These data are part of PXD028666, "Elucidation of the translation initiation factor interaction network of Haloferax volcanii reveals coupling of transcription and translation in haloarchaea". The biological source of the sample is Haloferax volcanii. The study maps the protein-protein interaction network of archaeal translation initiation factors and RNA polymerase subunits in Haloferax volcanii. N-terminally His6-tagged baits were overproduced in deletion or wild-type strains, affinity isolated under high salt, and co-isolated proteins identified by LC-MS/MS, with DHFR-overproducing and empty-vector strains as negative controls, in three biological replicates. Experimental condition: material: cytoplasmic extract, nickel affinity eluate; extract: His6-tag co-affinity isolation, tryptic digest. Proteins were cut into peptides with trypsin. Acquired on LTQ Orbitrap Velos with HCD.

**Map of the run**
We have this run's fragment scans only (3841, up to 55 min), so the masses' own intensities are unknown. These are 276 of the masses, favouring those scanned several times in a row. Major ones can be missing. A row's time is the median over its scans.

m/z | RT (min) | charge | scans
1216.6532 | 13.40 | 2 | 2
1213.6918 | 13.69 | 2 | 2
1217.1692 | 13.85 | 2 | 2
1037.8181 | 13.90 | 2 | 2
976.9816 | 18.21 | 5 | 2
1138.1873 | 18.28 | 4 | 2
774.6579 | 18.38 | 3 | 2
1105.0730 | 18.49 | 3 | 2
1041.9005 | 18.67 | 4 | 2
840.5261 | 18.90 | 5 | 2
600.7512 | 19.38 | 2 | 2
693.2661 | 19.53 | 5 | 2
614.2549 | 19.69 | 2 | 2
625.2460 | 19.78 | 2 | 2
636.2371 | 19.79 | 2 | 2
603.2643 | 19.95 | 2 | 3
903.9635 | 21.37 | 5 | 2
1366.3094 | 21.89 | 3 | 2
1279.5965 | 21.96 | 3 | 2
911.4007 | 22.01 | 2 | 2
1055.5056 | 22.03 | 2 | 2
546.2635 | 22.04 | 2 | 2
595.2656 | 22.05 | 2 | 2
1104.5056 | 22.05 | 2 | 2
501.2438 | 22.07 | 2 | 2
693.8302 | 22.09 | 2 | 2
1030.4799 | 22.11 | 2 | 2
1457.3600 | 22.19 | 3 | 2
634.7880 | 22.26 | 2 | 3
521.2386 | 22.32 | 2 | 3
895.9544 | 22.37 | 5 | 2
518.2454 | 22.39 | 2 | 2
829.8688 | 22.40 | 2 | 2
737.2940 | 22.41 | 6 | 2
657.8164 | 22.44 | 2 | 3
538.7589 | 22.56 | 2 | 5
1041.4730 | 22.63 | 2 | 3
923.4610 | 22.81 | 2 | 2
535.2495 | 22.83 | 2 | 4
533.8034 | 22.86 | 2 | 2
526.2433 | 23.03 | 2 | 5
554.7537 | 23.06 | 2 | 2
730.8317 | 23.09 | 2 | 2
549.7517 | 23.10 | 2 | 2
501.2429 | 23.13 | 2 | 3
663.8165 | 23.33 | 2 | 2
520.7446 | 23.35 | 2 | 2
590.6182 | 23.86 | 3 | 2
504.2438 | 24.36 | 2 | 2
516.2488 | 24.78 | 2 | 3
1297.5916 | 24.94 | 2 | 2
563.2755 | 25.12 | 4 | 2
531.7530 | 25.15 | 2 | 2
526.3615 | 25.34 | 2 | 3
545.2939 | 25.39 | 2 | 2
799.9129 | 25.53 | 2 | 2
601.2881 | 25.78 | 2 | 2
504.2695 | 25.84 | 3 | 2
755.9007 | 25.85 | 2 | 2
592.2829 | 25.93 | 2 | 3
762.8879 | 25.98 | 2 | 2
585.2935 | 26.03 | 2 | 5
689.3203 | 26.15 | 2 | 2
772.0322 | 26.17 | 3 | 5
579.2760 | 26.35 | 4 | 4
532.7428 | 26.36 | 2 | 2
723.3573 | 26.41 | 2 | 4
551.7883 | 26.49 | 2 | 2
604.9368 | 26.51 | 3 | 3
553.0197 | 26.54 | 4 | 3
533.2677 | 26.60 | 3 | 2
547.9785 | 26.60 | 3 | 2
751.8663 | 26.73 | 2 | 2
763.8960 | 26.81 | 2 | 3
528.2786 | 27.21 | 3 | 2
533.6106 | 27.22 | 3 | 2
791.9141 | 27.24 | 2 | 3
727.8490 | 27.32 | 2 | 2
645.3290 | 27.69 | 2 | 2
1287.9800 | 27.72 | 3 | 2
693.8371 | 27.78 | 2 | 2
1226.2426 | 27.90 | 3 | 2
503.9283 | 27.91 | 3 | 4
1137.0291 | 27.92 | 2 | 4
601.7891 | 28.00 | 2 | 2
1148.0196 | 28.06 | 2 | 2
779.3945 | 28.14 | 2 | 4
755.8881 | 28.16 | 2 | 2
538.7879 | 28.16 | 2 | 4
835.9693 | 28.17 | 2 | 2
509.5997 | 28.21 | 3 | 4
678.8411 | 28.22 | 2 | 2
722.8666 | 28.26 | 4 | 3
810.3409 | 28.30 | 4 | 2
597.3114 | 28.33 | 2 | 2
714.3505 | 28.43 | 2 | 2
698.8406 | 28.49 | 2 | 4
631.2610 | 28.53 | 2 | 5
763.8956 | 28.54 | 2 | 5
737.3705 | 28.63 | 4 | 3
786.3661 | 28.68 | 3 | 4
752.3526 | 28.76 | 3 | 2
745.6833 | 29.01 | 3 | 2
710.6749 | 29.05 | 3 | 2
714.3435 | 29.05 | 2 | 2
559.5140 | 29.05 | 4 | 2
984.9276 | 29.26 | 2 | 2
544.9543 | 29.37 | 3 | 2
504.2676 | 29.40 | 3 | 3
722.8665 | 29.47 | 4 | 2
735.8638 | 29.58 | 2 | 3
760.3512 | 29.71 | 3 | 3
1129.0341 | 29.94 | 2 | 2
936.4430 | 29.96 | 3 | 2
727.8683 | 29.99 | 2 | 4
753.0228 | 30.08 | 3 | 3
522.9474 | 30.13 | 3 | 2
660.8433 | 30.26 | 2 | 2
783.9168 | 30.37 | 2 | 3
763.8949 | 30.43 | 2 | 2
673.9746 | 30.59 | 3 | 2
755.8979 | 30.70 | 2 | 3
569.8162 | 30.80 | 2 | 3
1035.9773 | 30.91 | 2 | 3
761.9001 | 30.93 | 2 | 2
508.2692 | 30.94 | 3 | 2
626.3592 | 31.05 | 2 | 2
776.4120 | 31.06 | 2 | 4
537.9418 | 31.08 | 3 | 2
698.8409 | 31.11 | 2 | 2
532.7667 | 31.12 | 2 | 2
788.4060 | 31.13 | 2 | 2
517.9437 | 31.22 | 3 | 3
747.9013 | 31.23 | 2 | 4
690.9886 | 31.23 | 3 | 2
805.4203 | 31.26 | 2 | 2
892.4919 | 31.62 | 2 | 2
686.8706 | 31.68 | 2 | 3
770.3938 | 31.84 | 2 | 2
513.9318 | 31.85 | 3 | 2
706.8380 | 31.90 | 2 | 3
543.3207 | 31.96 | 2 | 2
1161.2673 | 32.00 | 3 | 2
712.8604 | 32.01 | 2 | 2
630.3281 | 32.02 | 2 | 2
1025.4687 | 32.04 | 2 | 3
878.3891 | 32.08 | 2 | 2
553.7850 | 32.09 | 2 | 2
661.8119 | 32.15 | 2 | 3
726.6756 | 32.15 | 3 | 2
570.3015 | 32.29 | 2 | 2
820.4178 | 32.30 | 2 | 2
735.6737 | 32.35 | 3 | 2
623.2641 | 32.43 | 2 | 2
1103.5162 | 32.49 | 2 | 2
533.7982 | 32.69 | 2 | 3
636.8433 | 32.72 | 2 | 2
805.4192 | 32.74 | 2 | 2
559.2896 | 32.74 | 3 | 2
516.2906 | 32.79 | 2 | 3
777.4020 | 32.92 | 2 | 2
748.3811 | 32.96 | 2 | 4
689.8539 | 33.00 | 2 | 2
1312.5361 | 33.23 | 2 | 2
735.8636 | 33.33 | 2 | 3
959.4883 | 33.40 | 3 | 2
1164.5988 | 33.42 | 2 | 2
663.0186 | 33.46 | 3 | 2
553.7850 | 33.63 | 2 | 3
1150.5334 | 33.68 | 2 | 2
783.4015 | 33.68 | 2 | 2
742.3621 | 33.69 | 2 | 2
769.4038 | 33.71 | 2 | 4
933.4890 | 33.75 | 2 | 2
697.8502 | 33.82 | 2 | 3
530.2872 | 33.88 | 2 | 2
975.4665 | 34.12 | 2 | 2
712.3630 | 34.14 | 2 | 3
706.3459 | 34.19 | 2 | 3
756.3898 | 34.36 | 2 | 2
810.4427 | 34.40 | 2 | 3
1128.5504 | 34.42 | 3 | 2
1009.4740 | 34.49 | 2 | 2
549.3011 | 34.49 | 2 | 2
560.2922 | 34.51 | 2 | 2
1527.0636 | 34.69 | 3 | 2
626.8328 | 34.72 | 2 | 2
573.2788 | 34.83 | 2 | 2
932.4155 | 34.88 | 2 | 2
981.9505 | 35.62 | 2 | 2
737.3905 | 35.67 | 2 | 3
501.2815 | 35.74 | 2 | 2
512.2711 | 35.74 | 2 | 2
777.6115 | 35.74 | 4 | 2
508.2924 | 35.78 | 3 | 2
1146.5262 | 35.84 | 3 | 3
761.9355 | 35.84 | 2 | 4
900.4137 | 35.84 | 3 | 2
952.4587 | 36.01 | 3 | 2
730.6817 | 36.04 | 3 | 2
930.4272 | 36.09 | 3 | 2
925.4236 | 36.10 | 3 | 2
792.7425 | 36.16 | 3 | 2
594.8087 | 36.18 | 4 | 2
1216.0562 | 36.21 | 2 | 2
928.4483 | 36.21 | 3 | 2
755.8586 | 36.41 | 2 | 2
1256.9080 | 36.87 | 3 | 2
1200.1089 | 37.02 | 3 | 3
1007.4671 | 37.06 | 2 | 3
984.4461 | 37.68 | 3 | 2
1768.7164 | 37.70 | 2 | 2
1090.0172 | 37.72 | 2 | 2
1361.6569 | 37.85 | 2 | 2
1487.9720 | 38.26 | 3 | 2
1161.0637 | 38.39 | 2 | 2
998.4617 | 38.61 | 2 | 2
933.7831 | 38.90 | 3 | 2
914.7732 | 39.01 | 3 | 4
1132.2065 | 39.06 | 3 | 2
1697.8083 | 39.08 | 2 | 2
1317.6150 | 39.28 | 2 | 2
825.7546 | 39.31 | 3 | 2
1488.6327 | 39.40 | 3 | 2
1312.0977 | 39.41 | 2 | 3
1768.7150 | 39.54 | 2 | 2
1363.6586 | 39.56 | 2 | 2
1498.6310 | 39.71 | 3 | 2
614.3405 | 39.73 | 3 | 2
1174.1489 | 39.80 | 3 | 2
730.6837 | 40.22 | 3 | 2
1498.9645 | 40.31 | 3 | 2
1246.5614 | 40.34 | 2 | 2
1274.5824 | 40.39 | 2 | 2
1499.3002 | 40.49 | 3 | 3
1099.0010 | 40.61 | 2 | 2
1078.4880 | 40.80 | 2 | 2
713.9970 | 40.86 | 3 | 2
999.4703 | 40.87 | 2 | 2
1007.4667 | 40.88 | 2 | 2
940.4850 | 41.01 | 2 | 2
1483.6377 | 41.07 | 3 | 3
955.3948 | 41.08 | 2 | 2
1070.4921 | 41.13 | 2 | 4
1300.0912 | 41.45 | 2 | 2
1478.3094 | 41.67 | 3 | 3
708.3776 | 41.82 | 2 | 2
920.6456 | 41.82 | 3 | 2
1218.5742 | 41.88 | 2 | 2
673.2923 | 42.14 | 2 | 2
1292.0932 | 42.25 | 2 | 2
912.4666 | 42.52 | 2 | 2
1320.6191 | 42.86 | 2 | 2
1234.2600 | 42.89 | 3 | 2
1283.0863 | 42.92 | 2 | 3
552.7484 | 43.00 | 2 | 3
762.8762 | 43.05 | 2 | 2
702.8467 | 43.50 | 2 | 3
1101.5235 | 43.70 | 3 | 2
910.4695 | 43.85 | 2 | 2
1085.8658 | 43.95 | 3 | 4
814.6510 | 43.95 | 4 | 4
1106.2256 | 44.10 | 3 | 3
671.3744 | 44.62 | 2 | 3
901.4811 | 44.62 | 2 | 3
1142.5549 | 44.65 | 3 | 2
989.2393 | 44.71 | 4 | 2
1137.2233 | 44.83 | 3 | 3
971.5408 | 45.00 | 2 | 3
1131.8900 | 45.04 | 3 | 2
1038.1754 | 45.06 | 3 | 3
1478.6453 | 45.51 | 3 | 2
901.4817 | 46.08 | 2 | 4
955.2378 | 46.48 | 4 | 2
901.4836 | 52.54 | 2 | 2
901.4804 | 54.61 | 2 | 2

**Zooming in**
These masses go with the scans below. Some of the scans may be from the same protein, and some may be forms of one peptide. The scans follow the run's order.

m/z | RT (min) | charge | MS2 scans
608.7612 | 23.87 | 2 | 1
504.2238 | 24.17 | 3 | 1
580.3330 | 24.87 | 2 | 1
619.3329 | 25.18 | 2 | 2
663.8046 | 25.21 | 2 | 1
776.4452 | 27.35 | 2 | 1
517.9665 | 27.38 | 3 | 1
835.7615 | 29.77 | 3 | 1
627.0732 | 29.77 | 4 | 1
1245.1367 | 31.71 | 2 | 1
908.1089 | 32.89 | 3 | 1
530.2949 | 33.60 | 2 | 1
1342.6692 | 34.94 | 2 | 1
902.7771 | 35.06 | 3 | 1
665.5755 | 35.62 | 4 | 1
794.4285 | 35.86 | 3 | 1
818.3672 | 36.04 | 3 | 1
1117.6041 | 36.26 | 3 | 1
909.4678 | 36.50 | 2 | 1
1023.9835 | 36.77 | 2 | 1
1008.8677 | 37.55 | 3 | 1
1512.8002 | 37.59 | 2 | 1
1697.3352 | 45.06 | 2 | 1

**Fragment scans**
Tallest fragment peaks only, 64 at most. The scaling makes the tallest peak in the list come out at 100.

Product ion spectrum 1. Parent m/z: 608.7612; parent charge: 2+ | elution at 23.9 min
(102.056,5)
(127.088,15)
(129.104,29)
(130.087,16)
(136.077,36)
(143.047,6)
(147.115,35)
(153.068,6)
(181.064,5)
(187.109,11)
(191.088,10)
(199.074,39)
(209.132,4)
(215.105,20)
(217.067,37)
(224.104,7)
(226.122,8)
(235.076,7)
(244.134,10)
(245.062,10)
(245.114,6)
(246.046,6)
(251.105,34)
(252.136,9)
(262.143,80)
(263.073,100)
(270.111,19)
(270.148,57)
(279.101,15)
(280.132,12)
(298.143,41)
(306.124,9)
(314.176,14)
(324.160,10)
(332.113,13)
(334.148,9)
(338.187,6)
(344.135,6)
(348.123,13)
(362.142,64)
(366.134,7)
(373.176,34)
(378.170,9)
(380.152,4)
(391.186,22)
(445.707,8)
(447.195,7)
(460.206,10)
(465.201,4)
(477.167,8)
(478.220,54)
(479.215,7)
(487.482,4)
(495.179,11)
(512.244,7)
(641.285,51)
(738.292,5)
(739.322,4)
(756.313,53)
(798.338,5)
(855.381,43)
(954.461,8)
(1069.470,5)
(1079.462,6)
Putative peptide: M[+15.9949]DVVDYSEDK [90%]
Explained peaks: 147.115 (y1) | 262.143 (y2) | 391.186 (y3) | 478.220 (y4) | 641.285 (y5) | 756.313 (y6) | 855.381 (y7) | 954.461 (y8) | 1069.470 (y9) | 263.073 (b2) | 362.142 (b3) | 129.104 (y1-H2O) | 130.087 (y1-NH3) | 244.134 (y2-H2O) | 245.114 (y2-NH3) | 373.176 (y3-H2O) | 460.206 (y4-H2O) | 199.074 (b2-CH4SO) | 245.062 (b2-H2O) | 298.143 (b3-CH4SO) | 344.135 (b3-H2O) | 512.244 (b5-CH4SO) | 235.076 (a2) | 334.148 (a3) | 187.109 (int(DV-CO)) | 215.105 (int(DV)) | 251.105 (int(YS)) | 279.101 (int(DY)) | 314.176 (int(DVV)) | 332.113 (int(SED)) | 348.123 (int(DYS-H2O)) | 366.134 (int(DYS)) | 378.170 (int(VDY)) | 380.152 (int(YSE)) | 465.201 (int(VDYS)) | 495.179 (int(DYSE)) | 102.056 (imm(E)) | 136.077 (imm(Y))

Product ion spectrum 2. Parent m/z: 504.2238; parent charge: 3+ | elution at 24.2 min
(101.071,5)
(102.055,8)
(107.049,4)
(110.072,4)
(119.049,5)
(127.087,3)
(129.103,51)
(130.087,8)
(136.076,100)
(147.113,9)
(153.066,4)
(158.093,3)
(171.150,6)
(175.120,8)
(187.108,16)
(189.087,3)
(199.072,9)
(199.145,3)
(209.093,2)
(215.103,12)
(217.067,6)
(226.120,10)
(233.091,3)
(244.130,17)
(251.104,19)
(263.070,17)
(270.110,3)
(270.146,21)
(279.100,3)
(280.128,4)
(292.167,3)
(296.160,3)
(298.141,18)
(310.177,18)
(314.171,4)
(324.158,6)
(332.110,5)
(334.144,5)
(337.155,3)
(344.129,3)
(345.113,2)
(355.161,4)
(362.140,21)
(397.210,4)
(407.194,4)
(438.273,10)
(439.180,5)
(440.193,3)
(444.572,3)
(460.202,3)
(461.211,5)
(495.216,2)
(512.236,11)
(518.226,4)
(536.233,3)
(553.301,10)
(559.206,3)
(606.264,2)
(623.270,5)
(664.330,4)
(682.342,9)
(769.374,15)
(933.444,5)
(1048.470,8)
Putative peptide: M[+15.9949]DVVDYSEDKYK selected as M+3 [90%]
Explained peaks: 147.113 (y1) | 310.177 (y2) | 438.273 (y3) | 553.301 (y4) | 682.342 (y5) | 769.374 (y6) | 263.070 (b2) | 362.140 (b3) | 461.211 (b4) | 129.103 (y1-H2O) | 130.087 (y1-NH3) | 292.167 (y2-H2O) | 664.330 (y5-H2O) | 199.072 (b2-CH4SO) | 298.141 (b3-CH4SO) | 344.129 (b3-H2O) | 397.210 (b4-CH4SO) | 512.236 (b5-CH4SO) | 334.144 (a3) | 171.150 (int(VV-CO)) | 187.108 (int(DV-CO)) | 199.145 (int(VV)) | 215.103 (int(DV)) | 233.091 (int(YS-H2O)) | 244.130 (int(DK)) | 251.104 (int(YS)) | 279.100 (int(DY)) | 314.171 (int(DVV)) | 332.110 (int(SED)) | 407.194 (int(DKY)) | 460.202 (int(SEDK)) | 536.233 (int(EDKY)) | 102.055 (imm(E)) | 136.076 (imm(Y))

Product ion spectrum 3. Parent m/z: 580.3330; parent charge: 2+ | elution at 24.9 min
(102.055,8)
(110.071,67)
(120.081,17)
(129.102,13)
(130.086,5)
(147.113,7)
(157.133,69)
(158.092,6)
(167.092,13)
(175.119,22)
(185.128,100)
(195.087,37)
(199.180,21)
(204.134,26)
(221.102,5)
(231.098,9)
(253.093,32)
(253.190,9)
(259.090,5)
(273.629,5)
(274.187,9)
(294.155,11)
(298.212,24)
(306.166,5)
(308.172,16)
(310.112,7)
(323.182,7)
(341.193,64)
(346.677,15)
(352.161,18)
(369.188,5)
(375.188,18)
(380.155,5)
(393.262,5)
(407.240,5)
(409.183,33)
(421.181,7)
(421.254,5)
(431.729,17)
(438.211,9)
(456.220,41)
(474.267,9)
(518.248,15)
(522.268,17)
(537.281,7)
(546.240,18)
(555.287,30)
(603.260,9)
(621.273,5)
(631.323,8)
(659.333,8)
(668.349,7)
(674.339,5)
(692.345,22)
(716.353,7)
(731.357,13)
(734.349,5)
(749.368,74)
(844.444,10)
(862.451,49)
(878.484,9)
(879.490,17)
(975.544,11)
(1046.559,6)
Putative peptide: LAIIGHVDHGK [99%]
Explained peaks: 147.113 (y1) | 204.134 (y2) | 341.193 (y3) | 456.220 (y4) | 555.287 (y5) | 692.345 (y6) | 346.677 (y6²⁺) | 749.368 (y7) | 375.188 (y7²⁺) | 862.451 (y8) | 431.729 (y8²⁺) | 975.544 (y9) | 185.128 (b2) | 298.212 (b3) | 129.102 (y1-H2O) | 130.086 (y1-NH3) | 323.182 (y3-H2O) | 438.211 (y4-H2O) | 537.281 (y5-H2O) | 674.339 (y6-H2O) | 731.357 (y7-H2O) | 844.444 (y8-H2O) | 157.133 (a2) | 167.092 (int(GH-CO)) | 195.087 (int(GH)) | 253.093 (int(DH)) | 294.155 (int(GHV)) | 308.172 (int(IGH)) | 310.112 (int(DHG)) | 352.161 (int(HVD)) | 407.240 (int(IGHV)) | 409.183 (int(GHVD)) | 421.254 (int(IIGH)) | 110.071 (imm(H))

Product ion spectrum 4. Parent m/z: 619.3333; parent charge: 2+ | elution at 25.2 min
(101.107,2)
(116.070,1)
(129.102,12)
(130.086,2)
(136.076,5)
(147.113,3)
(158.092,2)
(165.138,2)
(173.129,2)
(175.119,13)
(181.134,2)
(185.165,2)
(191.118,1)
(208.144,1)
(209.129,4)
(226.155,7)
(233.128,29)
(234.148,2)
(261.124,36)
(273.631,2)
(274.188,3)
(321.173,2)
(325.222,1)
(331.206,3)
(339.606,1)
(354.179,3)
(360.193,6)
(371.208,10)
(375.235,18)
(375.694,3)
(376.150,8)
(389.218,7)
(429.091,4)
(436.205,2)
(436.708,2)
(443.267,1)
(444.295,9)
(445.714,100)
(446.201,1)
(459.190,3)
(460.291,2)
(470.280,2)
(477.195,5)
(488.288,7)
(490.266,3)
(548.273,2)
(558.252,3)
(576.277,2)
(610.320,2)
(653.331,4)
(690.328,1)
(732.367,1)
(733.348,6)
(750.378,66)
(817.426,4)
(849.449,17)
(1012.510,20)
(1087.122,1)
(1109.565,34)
Putative peptide: KPYVPYDTVR [99%]
Explained peaks: 175.119 (y1) | 274.188 (y2) | 375.235 (y3) | 490.266 (y4) | 653.331 (y5) | 750.378 (y6) | 375.694 (y6²⁺) | 849.449 (y7) | 1012.510 (y8) | 1109.565 (y9) | 226.155 (b2) | 389.218 (b3) | 488.288 (b4) | 158.092 (y1-NH3) | 732.367 (y6-H2O) | 733.348 (y6-NH3) | 208.144 (b2-H2O) | 209.129 (b2-NH3) | 371.208 (b3-H2O) | 470.280 (b4-H2O) | 101.107 (a1) | 460.291 (a4) | 233.128 (int(PY-CO)) | 261.124 (int(PY)) | 360.193 (int(PYV)) | 376.150 (int(PYD)) | 477.195 (int(PYDT)) | 136.076 (imm(Y))

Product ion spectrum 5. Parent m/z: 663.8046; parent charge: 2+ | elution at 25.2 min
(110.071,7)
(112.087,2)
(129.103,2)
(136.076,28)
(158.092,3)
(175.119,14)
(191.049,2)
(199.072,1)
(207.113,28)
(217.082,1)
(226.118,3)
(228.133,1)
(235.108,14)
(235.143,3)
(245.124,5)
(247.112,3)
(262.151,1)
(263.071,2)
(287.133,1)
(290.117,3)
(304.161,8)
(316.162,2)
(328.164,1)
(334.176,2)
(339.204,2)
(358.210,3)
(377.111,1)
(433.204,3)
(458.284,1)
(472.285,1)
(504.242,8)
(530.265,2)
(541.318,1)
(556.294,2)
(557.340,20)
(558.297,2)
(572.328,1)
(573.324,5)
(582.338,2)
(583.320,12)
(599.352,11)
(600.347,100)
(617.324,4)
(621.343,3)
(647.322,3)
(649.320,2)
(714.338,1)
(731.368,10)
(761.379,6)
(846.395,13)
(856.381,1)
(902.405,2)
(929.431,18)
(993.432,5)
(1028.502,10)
Putative peptide: AYVM[+15.9949]DNLAEER [99%]
Explained peaks: 175.119 (y1) | 304.161 (y2) | 433.204 (y3) | 504.242 (y4) | 617.324 (y5) | 731.368 (y6) | 846.395 (y7) | 993.432 (y8) | 235.108 (b2) | 334.176 (b3) | 158.092 (y1-NH3) | 287.133 (y2-NH3) | 714.338 (y6-NH3) | 929.431 (y8-CH4SO) | 1028.502 (y9-CH4SO) | 316.162 (b3-H2O) | 207.113 (a2) | 377.111 (int(M[+15.9949]DN)) | 112.087 (imm(R-NH3)) | 136.076 (imm(Y))

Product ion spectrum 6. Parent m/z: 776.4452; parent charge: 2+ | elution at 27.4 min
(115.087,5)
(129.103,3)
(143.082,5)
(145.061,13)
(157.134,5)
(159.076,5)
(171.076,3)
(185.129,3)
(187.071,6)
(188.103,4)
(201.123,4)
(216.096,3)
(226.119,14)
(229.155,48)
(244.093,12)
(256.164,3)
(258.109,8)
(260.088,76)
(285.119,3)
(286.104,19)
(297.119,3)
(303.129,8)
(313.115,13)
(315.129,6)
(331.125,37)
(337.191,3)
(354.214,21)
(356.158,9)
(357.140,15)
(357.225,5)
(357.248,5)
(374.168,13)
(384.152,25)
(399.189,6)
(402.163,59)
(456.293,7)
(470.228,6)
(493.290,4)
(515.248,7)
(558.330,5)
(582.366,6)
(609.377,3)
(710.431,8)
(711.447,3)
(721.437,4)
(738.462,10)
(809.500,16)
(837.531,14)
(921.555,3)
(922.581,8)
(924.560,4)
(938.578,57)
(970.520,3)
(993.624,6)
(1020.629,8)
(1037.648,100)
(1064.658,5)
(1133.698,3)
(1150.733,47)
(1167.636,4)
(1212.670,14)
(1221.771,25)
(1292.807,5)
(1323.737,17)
Putative peptide: SGDAAIVTVRPQKPL [99%]
Explained peaks: 229.155 (y2) | 357.248 (y3) | 582.366 (y5) | 738.462 (y6) | 837.531 (y7) | 938.578 (y8) | 1037.648 (y9) | 1150.733 (y10) | 1221.771 (y11) | 1292.807 (y12) | 145.061 (b2) | 260.088 (b3) | 331.125 (b4) | 402.163 (b5) | 515.248 (b6) | 1323.737 (b13) | 721.437 (y6-NH3) | 921.555 (y8-NH3) | 1020.629 (y9-NH3) | 1133.698 (y10-NH3) | 313.115 (b4-H2O) | 384.152 (b5-H2O) | 303.129 (a4) | 374.168 (a5) | 115.087 (int(AA-CO)) | 143.082 (int(AA)) | 157.134 (int(AI-CO)) | 159.076 (int(DA-CO)) | 185.129 (int(AI)) | 187.071 (int(DA)) | 201.123 (int(VT)) | 226.119 (int(PQ)) | 244.093 (int(GDA)) | 256.164 (int(AAI)) | 258.109 (int(DAA)) | 315.129 (int(GDAA)) | 354.214 (int(PQK)) | 357.225 (int(TVR)) | 456.293 (int(VTVR))

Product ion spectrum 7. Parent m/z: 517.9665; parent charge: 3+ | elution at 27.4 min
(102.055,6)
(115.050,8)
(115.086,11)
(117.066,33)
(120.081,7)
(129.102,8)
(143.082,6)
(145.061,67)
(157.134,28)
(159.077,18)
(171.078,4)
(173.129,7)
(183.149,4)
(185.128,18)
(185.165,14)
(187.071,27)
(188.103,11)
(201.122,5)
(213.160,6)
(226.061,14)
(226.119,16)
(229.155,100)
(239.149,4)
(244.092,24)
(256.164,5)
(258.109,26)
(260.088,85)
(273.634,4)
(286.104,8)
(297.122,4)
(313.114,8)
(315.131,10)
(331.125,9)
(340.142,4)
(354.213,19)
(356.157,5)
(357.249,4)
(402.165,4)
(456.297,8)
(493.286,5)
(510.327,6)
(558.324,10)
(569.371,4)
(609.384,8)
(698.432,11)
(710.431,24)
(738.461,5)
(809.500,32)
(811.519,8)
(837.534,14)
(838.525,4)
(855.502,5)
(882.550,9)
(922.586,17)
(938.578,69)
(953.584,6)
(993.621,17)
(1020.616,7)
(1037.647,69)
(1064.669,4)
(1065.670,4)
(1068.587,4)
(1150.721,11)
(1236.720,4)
The same neutral mass as scan 6, in a different charge state and at about the same time. Shared peaks include that scan's b5, y2, y3, y6, y7, y8, y9 and y10.
Putative peptide: SGDAAIVTVRPQKPL [99%]
Explained peaks: 229.155 (y2) | 357.249 (y3) | 738.461 (y6) | 837.534 (y7) | 938.578 (y8) | 1037.647 (y9) | 1150.721 (y10) | 145.061 (b2) | 260.088 (b3) | 331.125 (b4) | 402.165 (b5) | 1020.616 (y9-NH3) | 313.114 (b4-H2O) | 117.066 (a2) | 115.086 (int(AA-CO)) | 143.082 (int(AA)) | 157.134 (int(AI-CO)) | 159.077 (int(DA-CO)) | 173.129 (int(VT-CO)) | 185.128 (int(AI)) | 185.165 (int(IV-CO)) | 187.071 (int(DA)) | 201.122 (int(VT)) | 213.160 (int(IV)) | 226.119 (int(PQ)) | 244.092 (int(GDA)) | 256.164 (int(AAI)) | 258.109 (int(DAA)) | 315.131 (int(GDAA)) | 354.213 (int(PQK)) | 456.297 (int(VTVR))

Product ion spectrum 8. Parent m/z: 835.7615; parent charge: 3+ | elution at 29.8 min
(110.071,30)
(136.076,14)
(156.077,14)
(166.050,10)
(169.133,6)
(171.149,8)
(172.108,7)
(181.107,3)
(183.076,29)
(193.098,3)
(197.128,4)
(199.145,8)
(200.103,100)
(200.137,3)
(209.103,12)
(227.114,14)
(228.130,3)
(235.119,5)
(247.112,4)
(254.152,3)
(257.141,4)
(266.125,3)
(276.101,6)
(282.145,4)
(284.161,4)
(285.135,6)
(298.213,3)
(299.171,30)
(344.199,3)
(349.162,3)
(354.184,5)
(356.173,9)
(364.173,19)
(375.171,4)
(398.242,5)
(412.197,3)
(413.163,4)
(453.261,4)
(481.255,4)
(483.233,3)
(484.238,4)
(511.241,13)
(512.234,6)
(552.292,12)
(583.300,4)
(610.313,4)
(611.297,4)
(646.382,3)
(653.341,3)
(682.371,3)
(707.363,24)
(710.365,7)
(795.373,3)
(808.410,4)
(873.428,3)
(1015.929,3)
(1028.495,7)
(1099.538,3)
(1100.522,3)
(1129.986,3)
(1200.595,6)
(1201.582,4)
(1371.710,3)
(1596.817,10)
Putative peptide: AQVVVM[+15.9949]QHPSVITAGYTPVFHAH [95%]
Explained peaks: 156.077 (y1) | 227.114 (y2) | 364.173 (y3) | 511.241 (y4) | 610.313 (y5) | 707.363 (y6) | 354.184 (y6²⁺) | 808.410 (y7) | 1028.495 (y9) | 1099.538 (y10) | 1596.817 (y15) | 200.103 (b2) | 299.171 (b3) | 398.242 (b4) | 209.103 (y2-H2O) | 183.076 (b2-NH3) | 282.145 (b3-NH3) | 172.108 (a2) | 169.133 (int(PV-CO)) | 171.149 (int(VV-CO)) | 197.128 (int(PV)) | 199.145 (int(VV)) | 235.119 (int(HP)) | 247.112 (int(VM[+15.9949])) | 257.141 (int(FH-CO)) | 266.125 (int(QH)) | 276.101 (int(M[+15.9949]Q)) | 284.161 (int(PSV)) | 285.135 (int(FH)) | 298.213 (int(VVV)) | 344.199 (int(PVF)) | 356.173 (int(FHA)) | 375.171 (int(VM[+15.9949]Q)) | 413.163 (int(M[+15.9949]QH)) | 481.255 (int(PVFH)) | 552.292 (int(PVFHA)) | 110.071 (imm(H)) | 136.076 (imm(Y))

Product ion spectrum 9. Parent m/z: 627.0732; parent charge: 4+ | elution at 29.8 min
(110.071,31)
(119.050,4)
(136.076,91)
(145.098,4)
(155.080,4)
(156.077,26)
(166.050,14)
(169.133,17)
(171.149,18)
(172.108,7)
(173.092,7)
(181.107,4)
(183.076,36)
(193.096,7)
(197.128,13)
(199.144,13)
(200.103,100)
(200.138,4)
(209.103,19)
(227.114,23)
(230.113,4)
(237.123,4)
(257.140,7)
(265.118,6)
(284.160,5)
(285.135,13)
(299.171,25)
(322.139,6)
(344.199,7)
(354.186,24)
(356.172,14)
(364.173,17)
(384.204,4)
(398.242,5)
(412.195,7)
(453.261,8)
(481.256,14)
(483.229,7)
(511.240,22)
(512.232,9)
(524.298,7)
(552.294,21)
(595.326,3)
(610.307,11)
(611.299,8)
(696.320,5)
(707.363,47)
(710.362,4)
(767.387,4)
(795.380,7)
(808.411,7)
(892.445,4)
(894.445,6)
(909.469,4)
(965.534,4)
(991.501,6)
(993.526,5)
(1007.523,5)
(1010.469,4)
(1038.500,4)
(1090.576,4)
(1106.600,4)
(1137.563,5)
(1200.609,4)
The same neutral mass as scan 8, at another charge and at about the same time. Recurring here: that scan's y1, y2, y3, y4, y5, y6, y6²⁺ and y7.
Putative peptide: AQVVVM[+15.9949]QHPSVITAGYTPVFHAH [95%]
Explained peaks: 156.077 (y1) | 227.114 (y2) | 364.173 (y3) | 511.240 (y4) | 610.307 (y5) | 707.363 (y6) | 354.186 (y6²⁺) | 808.411 (y7) | 200.103 (b2) | 299.171 (b3) | 398.242 (b4) | 909.469 (b8) | 209.103 (y2-H2O) | 183.076 (b2-NH3) | 172.108 (a2) | 145.098 (int(TA-CO)) | 155.080 (int(TA-H2O)) | 169.133 (int(PV-CO)) | 171.149 (int(VV-CO)) | 173.092 (int(TA)) | 197.128 (int(PV)) | 199.144 (int(VV)) | 230.113 (int(TAG)) | 237.123 (int(YT-CO)) | 257.140 (int(FH-CO)) | 265.118 (int(YT)) | 284.160 (int(PSV)) | 285.135 (int(FH)) | 322.139 (int(GYT)) | 344.199 (int(PVF)) | 356.172 (int(FHA)) | 384.204 (int(VFH)) | 481.256 (int(PVFH)) | 512.232 (int(VM[+15.9949]QH)) | 552.294 (int(PVFHA)) | 110.071 (imm(H)) | 136.076 (imm(Y))

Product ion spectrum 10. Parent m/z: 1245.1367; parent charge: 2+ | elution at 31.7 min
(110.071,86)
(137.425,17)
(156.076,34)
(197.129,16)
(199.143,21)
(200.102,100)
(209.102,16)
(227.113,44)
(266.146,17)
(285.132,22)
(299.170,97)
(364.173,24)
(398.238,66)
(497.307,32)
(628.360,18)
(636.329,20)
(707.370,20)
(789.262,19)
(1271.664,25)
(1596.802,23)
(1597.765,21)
Compared with scan 8, the neutral mass is about 16.00 Da lighter. Recurring here: that scan's b2, b3, b4, y1, y2, y3, y6 and y15.
Putative peptide: AQVVVMQHPSVITAGYTPVFHAH [90%]
Explained peaks: 156.076 (y1) | 227.113 (y2) | 364.173 (y3) | 707.370 (y6) | 1596.802 (y15) | 200.102 (b2) | 299.170 (b3) | 398.238 (b4) | 497.307 (b5) | 209.102 (y2-H2O) | 197.129 (int(PV)) | 199.143 (int(VV)) | 285.132 (int(FH)) | 110.071 (imm(H))

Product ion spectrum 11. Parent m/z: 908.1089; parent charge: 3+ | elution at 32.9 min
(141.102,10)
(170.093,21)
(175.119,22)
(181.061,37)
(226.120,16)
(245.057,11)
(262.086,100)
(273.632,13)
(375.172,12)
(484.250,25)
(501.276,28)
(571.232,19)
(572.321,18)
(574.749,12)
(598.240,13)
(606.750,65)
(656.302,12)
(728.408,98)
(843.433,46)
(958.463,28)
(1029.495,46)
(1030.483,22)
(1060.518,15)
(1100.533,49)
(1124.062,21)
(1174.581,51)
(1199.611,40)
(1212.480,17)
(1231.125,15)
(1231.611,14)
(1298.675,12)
Putative peptide: NM[+15.9949]ITGASQADNAVLVVAADDGVAPQTR + a sodium ion in place of a proton (+21.982 Da) (site open) [90%]
Explained peaks: 175.119 (y1) | 501.276 (y4) | 572.321 (y5) | 728.408 (y7) | 843.433 (y8) | 958.463 (y9) | 1029.495 (y10) | 1100.533 (y11) | 1199.611 (y12) | 1298.675 (y13) | 1124.062 (y23²⁺) | 1174.581 (y24²⁺) | 1231.125 (y25²⁺) | 262.086 (b2) | 375.172 (b3) | 1212.480 (b12) | 484.250 (y4-NH3) | 245.057 (b2-NH3) | 226.120 (int(PQ))

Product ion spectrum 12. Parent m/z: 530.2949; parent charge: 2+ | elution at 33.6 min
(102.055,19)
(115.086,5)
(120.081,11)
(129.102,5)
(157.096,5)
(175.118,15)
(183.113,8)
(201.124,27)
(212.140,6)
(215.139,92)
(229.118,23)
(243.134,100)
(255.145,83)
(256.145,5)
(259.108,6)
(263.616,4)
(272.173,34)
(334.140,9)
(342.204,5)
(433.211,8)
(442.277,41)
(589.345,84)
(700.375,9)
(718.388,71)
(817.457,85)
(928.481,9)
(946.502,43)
Putative peptide: IEVEFGLPR [99%]
Explained peaks: 175.118 (y1) | 272.173 (y2) | 442.277 (y4) | 589.345 (y5) | 718.388 (y6) | 817.457 (y7) | 946.502 (y8) | 243.134 (b2) | 342.204 (b3) | 255.145 (y2-NH3) | 700.375 (y6-H2O) | 928.481 (y8-H2O) | 215.139 (a2) | 201.124 (int(EV-CO)) | 229.118 (int(EV)) | 334.140 (int(EFG)) | 433.211 (int(VEFG)) | 102.055 (imm(E)) | 120.081 (imm(F))

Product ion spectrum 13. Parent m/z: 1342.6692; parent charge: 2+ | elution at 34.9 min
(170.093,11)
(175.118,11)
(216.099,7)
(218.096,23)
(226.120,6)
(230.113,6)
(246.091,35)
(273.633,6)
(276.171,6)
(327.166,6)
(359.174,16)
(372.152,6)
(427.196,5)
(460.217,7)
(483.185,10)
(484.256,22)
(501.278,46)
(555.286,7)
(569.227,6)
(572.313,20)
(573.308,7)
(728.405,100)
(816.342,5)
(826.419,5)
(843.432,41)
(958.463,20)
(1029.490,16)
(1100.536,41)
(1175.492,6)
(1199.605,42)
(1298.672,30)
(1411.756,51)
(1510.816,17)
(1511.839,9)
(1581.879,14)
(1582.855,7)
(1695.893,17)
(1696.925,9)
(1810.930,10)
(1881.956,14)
Against scan 11, the neutral mass is about 37.98 Da lighter. Recurring here: that scan's y5, y7, y8, y9, y10, y11, y12 and y13.
Putative peptide: NMITGASQADNAVLVVAADDGVAPQTR [99%]
Explained peaks: 175.118 (y1) | 276.171 (y2) | 501.278 (y4) | 572.313 (y5) | 728.405 (y7) | 843.432 (y8) | 958.463 (y9) | 1029.490 (y10) | 1100.536 (y11) | 1199.605 (y12) | 1298.672 (y13) | 1411.756 (y14) | 1510.816 (y15) | 1581.879 (y16) | 1695.893 (y17) | 1810.930 (y18) | 1881.956 (y19) | 246.091 (b2) | 359.174 (b3) | 460.217 (b4) | 484.256 (y4-NH3) | 555.286 (y5-NH3) | 826.419 (y8-NH3) | 218.096 (a2) | 216.099 (int(SQ)) | 226.120 (int(PQ)) | 230.113 (int(QT)) | 327.166 (int(PQT)) | 372.152 (int(ADNA))

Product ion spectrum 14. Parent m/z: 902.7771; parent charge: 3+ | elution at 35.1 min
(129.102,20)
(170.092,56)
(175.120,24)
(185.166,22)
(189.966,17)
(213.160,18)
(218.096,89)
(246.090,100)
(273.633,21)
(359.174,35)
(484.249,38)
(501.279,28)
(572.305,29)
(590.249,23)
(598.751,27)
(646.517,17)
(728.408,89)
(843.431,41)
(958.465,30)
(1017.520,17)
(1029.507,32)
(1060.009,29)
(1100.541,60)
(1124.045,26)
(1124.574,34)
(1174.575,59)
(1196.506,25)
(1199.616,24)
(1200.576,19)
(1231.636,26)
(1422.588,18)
Against scan 11, this peptide measures about 16.00 Da lighter. Recurring here: that scan's y7, y8, y9, y10, y11, y12, y23²⁺ and y24²⁺. Shifted by that mass: scan 11's b2 to 246.090, b3 to 359.174, b12 to 1196.506.
Putative peptide: NMITGASQADNAVLVVAADDGVAPQTR and a sodium ion in place of a proton (+21.982 Da), position not fixed by the fragments [90%]
Explained peaks: 175.120 (y1) | 501.279 (y4) | 572.305 (y5) | 728.408 (y7) | 843.431 (y8) | 958.465 (y9) | 1029.507 (y10) | 1100.541 (y11) | 1199.616 (y12) | 1060.009 (y21²⁺) | 1124.045 (y23²⁺) | 1174.575 (y24²⁺) | 246.090 (b2) | 359.174 (b3) | 1196.506 (b12) | 484.249 (y4-NH3) | 218.096 (a2) | 185.166 (int(VL-CO)) | 213.160 (int(VL))

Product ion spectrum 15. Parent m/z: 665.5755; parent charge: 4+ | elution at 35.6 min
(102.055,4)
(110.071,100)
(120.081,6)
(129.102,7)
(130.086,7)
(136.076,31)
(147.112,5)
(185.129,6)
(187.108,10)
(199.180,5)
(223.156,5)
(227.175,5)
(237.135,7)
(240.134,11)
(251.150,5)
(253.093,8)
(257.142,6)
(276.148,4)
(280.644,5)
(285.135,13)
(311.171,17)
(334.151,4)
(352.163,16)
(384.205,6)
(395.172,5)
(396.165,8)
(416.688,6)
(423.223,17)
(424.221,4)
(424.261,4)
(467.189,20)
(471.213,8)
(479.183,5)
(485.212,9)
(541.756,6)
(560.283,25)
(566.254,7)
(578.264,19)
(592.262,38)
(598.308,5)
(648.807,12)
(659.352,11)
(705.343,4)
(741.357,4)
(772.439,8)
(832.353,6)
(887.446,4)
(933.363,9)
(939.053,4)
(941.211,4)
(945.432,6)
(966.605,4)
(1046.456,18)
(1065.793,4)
Putative peptide: DVHDVHDDLHLLAEYDIVHFEK [99%]
Explained peaks: 147.112 (y1) | 423.223 (y3) | 560.283 (y4) | 280.644 (y4²⁺) | 659.352 (y5) | 772.439 (y6) | 887.446 (y7) | 352.163 (b3) | 467.189 (b4) | 566.254 (b5) | 933.363 (b8) | 1046.456 (b9) | 592.262 (b10²⁺) | 395.172 (b10³⁺) | 648.807 (b11²⁺) | 705.343 (b12²⁺) | 129.102 (y1-H2O) | 130.086 (y1-NH3) | 334.151 (b3-H2O) | 187.108 (a2) | 185.129 (int(LA)) | 199.180 (int(LL-CO)) | 223.156 (int(LH-CO)) | 227.175 (int(LL)) | 237.135 (int(VH)) | 251.150 (int(LH)) | 253.093 (int(HD)) | 257.142 (int(HF-CO)) | 285.135 (int(HF)) | 384.205 (int(VHF)) | 102.055 (imm(E)) | 110.071 (imm(H)) | 120.081 (imm(F)) | 136.076 (imm(Y))

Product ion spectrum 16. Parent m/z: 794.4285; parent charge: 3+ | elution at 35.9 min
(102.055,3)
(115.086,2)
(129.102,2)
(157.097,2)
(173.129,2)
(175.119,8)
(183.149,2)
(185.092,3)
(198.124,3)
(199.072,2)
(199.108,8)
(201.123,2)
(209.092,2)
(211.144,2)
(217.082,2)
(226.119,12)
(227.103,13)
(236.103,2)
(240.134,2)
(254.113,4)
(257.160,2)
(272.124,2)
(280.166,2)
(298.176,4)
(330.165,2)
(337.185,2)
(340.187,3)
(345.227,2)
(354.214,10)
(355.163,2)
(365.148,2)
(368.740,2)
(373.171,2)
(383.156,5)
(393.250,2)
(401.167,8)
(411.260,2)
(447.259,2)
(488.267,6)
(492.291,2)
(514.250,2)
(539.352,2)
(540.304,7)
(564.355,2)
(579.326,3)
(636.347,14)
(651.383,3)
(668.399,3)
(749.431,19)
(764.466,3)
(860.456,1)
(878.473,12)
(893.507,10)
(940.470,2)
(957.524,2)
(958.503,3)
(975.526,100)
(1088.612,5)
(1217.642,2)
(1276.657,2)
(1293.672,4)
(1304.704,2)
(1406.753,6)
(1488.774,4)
Putative peptide: PQKPLSIEPSSEIPELGSFAVR [99%]
Explained peaks: 175.119 (y1) | 345.227 (y3) | 492.291 (y4) | 579.326 (y5) | 636.347 (y6) | 749.431 (y7) | 878.473 (y8) | 975.526 (y9) | 488.267 (y9²⁺) | 1088.612 (y10) | 1217.642 (y11) | 1488.774 (y14) | 226.119 (b2) | 354.214 (b3) | 564.355 (b5) | 651.383 (b6) | 764.466 (b7) | 893.507 (b8) | 447.259 (b8²⁺) | 1293.672 (b12) | 1406.753 (b13) | 257.160 (y2-NH3) | 860.456 (y8-H2O) | 957.524 (y9-H2O) | 958.503 (y9-NH3) | 209.092 (b2-NH3) | 337.185 (b3-NH3) | 198.124 (a2) | 157.097 (int(PS-CO)) | 173.129 (int(LS-CO)) | 183.149 (int(PL-CO)) | 185.092 (int(PS)) | 199.072 (int(SE-H2O)) | 199.108 (int(EP-CO)) | 201.123 (int(LS)) | 211.144 (int(PL)) | 217.082 (int(SE)) | 227.103 (int(EP)) | 254.113 (int(PSS-H2O)) | 272.124 (int(PSS)) | 280.166 (int(PLS-H2O)) | 298.176 (int(PLS)) | 330.165 (int(SIE)) | 340.187 (int(IEP)) | 401.167 (int(EPSS)) | 411.260 (int(PLSI)) | 514.250 (int(PSSEI)) | 540.304 (int(PLSIE)) | 102.055 (imm(E))

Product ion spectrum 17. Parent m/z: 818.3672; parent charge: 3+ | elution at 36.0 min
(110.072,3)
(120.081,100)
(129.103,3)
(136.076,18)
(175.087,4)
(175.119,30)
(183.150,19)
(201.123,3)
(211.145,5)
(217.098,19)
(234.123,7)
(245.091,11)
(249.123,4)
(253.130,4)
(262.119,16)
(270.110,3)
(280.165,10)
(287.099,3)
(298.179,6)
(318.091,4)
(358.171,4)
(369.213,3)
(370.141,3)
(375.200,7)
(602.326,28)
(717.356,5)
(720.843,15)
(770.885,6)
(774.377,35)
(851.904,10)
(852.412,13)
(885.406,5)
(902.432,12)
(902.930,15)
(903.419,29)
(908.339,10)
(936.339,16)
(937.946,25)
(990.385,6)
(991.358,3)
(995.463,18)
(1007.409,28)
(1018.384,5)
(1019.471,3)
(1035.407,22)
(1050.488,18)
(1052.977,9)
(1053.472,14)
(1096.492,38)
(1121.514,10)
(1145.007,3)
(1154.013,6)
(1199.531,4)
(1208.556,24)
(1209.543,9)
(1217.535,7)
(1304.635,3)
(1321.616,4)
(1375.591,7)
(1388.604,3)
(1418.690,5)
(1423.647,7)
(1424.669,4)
Putative peptide: unassigned

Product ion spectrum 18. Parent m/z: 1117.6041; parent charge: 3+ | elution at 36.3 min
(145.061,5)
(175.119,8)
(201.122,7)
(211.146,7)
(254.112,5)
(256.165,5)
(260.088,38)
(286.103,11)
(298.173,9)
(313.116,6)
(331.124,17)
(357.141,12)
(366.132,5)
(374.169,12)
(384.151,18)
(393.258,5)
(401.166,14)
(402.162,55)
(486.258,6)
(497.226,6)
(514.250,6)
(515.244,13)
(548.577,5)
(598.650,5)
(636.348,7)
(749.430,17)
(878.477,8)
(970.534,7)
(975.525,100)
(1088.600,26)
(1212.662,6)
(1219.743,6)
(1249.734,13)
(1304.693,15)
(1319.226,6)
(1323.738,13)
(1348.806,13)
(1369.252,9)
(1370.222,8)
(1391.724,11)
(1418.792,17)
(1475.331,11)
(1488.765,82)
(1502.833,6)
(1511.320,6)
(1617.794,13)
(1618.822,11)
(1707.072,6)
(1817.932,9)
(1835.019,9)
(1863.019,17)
Against scan 16, this peptide measures about 969.53 Da heavier. Shared peaks include scan 16's y1, y6, y7, y8, y9, y10 and y14. Shifted by that mass: that scan's b3 to 1323.738 (b13 here), b8 to 1863.019 (b18 here).
Putative peptide: SGDAAIVTVRPQKPLSIEPSSEIPELGSFAVR [99%]
Explained peaks: 175.119 (y1) | 636.348 (y6) | 749.430 (y7) | 878.477 (y8) | 975.525 (y9) | 1088.600 (y10) | 1304.693 (y12) | 1391.724 (y13) | 1488.765 (y14) | 1617.794 (y15) | 1817.932 (y17) | 1369.252 (y25²⁺) | 1418.792 (y26²⁺) | 1475.331 (y27²⁺) | 145.061 (b2) | 260.088 (b3) | 331.124 (b4) | 402.162 (b5) | 515.244 (b6) | 970.534 (b10) | 1323.738 (b13) | 1863.019 (b18) | 313.116 (b4-H2O) | 384.151 (b5-H2O) | 497.226 (b6-H2O) | 374.169 (a5) | 201.122 (int(VT)) | 211.146 (int(PL)) | 256.165 (int(AAI)) | 401.166 (int(EPSS)) | 514.250 (int(PSSEI))

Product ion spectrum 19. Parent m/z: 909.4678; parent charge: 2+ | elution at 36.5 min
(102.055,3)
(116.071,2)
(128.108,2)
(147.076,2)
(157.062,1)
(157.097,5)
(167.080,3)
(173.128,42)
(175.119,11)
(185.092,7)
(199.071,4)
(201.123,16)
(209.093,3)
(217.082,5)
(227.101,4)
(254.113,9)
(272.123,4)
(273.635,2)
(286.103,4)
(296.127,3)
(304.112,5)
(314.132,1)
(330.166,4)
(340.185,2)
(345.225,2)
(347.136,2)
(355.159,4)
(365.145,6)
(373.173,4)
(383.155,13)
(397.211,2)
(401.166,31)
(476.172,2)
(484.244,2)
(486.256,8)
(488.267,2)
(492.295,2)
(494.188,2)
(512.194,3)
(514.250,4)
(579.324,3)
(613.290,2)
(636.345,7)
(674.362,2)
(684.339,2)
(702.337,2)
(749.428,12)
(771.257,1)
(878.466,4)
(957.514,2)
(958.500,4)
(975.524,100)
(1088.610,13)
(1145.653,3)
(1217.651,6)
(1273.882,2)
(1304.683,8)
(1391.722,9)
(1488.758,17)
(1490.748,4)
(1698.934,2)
Against scan 16, the neutral mass is about 563.34 Da lighter. Shared peaks include scan 16's y6, y7, y8, y9, y9²⁺, y10, y11 and y14. Moved by the same mass: scan 16's b7 to 201.123 (b2 here), b8 to 330.166 (b3 here).
Putative peptide: SIEPSSEIPELGSFAVR [99%]
Explained peaks: 175.119 (y1) | 345.225 (y3) | 492.295 (y4) | 579.324 (y5) | 636.345 (y6) | 749.428 (y7) | 878.466 (y8) | 975.524 (y9) | 488.267 (y9²⁺) | 1088.610 (y10) | 1217.651 (y11) | 1304.683 (y12) | 1391.722 (y13) | 1488.758 (y14) | 201.123 (b2) | 330.166 (b3) | 514.250 (b5) | 957.514 (y9-H2O) | 958.500 (y9-NH3) | 173.128 (a2) | 486.256 (a5) | 157.097 (int(PS-CO)) | 167.080 (int(PS-H2O)) | 185.092 (int(PS)) | 199.071 (int(SE-H2O)) | 209.093 (int(EP-H2O)) | 217.082 (int(SE)) | 227.101 (int(EP)) | 254.113 (int(PSS-H2O)) | 272.123 (int(PSS)) | 286.103 (int(SSE-H2O)) | 304.112 (int(SSE)) | 314.132 (int(EPS)) | 340.185 (int(IEP)) | 401.166 (int(EPSS)) | 102.055 (imm(E))

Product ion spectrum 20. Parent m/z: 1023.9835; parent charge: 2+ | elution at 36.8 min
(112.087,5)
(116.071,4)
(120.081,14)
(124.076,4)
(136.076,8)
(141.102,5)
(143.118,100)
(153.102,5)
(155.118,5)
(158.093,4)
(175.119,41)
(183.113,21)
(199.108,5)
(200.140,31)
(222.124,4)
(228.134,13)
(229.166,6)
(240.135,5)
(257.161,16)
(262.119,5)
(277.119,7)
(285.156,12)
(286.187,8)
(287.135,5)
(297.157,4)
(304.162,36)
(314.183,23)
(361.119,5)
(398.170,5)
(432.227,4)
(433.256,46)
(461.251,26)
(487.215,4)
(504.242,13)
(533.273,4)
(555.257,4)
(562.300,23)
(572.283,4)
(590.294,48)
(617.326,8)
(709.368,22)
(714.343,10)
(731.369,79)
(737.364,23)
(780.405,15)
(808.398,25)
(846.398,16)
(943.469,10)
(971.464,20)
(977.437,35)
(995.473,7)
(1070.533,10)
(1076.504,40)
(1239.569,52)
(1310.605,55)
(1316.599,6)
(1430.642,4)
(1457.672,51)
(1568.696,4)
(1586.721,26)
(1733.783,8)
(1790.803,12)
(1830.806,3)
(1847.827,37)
Compared with scan 5, this peptide measures about 720.36 Da heavier. The peaks in common include scan 5's y1, y2, y4, y5, y6 and y7.
Putative peptide: GK[+14.0157]GGFEFAYVMDNLAEER [90%]
Explained peaks: 175.119 (y1) | 304.162 (y2) | 504.242 (y4) | 617.326 (y5) | 731.369 (y6) | 846.398 (y7) | 977.437 (y8) | 1076.504 (y9) | 1239.569 (y10) | 1310.605 (y11) | 1457.672 (y12) | 1586.721 (y13) | 1733.783 (y14) | 1790.803 (y15) | 1847.827 (y16) | 995.473 (y17²⁺) | 200.140 (b2) | 257.161 (b3) | 314.183 (b4) | 461.251 (b5) | 590.294 (b6) | 737.364 (b7) | 808.398 (b8) | 971.464 (b9) | 1070.533 (b10) | 1316.599 (b12) | 1430.642 (b13) | 158.093 (y1-NH3) | 287.135 (y2-NH3) | 487.215 (y4-NH3) | 714.343 (y6-NH3) | 1568.696 (y13-H2O) | 1830.806 (y16-NH3) | 183.113 (b2-NH3) | 240.135 (b3-NH3) | 297.157 (b4-NH3) | 572.283 (b6-H2O) | 229.166 (a3) | 286.187 (a4) | 433.256 (a5) | 562.300 (a6) | 709.368 (a7) | 780.405 (a8) | 943.469 (a9) | 228.134 (int(NL)) | 262.119 (int(GGF)) | 277.119 (int(FE)) | 361.119 (int(MDN)) | 112.087 (imm(R-NH3)) | 120.081 (imm(F)) | 136.076 (imm(Y))

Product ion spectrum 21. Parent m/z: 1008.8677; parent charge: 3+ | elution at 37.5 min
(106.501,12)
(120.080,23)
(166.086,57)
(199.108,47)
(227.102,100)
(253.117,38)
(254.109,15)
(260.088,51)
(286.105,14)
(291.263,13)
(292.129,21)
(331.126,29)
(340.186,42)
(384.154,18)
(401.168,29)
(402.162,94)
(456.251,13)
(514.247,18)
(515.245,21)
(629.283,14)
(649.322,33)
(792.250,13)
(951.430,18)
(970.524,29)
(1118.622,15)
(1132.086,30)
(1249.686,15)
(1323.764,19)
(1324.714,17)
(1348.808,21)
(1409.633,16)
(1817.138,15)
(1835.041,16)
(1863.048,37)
Compared with scan 18, the neutral mass is about 326.21 Da lighter. Shared peaks include that scan's b3, b4, b5, b6, b10, b13 and b18. Moved by the same mass: that scan's y9 to 649.322 (y6 here).
Putative peptide: SGDAAIVTVRPQKPLSIEPSSEIPELGSF [90%]
Explained peaks: 166.086 (y1) | 253.117 (y2) | 649.322 (y6) | 260.088 (b3) | 331.126 (b4) | 402.162 (b5) | 515.245 (b6) | 970.524 (b10) | 1323.764 (b13) | 1863.048 (b18) | 1132.086 (b22²⁺) | 292.129 (y3-H2O) | 384.154 (b5-H2O) | 1835.041 (a18) | 199.108 (int(EP-CO)) | 227.102 (int(EP)) | 340.186 (int(IEP)) | 401.168 (int(EPSS)) | 514.247 (int(PSSEI)) | 120.080 (imm(F))

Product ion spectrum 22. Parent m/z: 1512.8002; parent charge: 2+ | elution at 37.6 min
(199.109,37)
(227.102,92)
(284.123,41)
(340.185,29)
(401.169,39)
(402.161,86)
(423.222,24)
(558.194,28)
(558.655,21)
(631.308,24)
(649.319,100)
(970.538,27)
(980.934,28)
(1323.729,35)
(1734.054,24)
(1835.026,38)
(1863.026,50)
The same neutral mass as scan 21, at another charge and at about the same time. Shared peaks include scan 21's b5, b10, b18 and y6.
Putative peptide: SGDAAIVTVRPQKPLSIEPSSEIPELGSF [60%]
Explained peaks: 423.222 (y4) | 649.319 (y6) | 402.161 (b5) | 970.538 (b10) | 1323.729 (b13) | 1863.026 (b18) | 631.308 (y6-H2O) | 1835.026 (a18) | 199.109 (int(EP-CO)) | 227.102 (int(EP)) | 340.185 (int(IEP)) | 401.169 (int(EPSS))

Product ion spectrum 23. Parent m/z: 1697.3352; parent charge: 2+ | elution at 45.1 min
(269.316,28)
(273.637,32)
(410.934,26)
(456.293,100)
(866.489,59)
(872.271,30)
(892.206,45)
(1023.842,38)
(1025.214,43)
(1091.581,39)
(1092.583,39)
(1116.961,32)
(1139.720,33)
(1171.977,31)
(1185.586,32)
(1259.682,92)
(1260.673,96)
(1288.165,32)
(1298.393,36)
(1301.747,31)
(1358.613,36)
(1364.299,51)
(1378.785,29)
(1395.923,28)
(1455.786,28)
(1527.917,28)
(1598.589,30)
Putative peptide: SDNTSWYDGDILLEALNNLPAPQPPTDAPLR [60%]
Explained peaks: 456.293 (y4) | 866.489 (y8) | 1091.581 (y10) | 1259.682 (y12) | 1092.583 (y10 13C)

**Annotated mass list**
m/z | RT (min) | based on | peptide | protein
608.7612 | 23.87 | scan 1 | M[+15.9949]DVVDYSEDK | tuf
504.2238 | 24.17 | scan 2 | M[+15.9949]DVVDYSEDKYK selected as M+3 | tuf
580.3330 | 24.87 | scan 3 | LAIIGHVDHGK | tuf
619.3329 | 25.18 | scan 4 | KPYVPYDTVR | Transcriptional regulator (A0A558FYM5)
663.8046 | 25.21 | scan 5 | AYVM[+15.9949]DNLAEER | tuf
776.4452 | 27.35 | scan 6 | SGDAAIVTVRPQKPL | tuf
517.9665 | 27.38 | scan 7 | SGDAAIVTVRPQKPL | tuf
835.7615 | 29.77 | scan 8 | AQVVVM[+15.9949]QHPSVITAGYTPVFHAH | tuf
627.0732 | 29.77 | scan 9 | AQVVVM[+15.9949]QHPSVITAGYTPVFHAH | tuf
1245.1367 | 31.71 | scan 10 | AQVVVMQHPSVITAGYTPVFHAH | tuf
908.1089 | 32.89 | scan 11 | NM[+15.9949]ITGASQADNAVLVVAADDGVAPQTR with a sodium ion in place of a proton (+21.982 Da) (unlocalised) | tuf
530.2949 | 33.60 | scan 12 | IEVEFGLPR | Transcriptional regulator (A0A558FYM5)
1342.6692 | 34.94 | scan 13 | NMITGASQADNAVLVVAADDGVAPQTR | tuf
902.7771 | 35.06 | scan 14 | NMITGASQADNAVLVVAADDGVAPQTR with a sodium ion in place of a proton (+21.982 Da) (unlocalised) | tuf
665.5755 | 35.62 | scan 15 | DVHDVHDDLHLLAEYDIVHFEK | Transcriptional regulator (A0A558FYM5)
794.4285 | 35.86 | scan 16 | PQKPLSIEPSSEIPELGSFAVR | tuf
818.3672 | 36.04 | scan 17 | unlabelled | -
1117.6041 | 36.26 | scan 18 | SGDAAIVTVRPQKPLSIEPSSEIPELGSFAVR | tuf
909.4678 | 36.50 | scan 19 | SIEPSSEIPELGSFAVR | tuf
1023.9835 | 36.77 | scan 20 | GK[+14.0157]GGFEFAYVMDNLAEER | tuf
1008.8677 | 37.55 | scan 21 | SGDAAIVTVRPQKPLSIEPSSEIPELGSF | tuf
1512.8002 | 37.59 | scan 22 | SGDAAIVTVRPQKPLSIEPSSEIPELGSF (uncertain) | tuf, if the peptide is right
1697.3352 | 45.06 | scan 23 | SDNTSWYDGDILLEALNNLPAPQPPTDAPLR (uncertain) | tuf, if the peptide is right

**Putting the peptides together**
- Scans 1, 2, 3, 5, 6, 7, 8, 9, 10, 11, 13, 14, 16, 18, 19, 20 and 21: 12 peptides of Elongation factor 1-alpha (tuf, A0A6C0USX6). These scans cover residues 9-19, 49-66, 100-126, 147-158, 319-341 and 373-404 of its 421 residues. Scans 22 and 23 may belong here too.
- Scans 4, 12 and 15: 3 peptides of Transcriptional regulator (FQA18_17945, A0A558FYM5). These scans cover residues 100-121 and 127-145 of its 155 residues.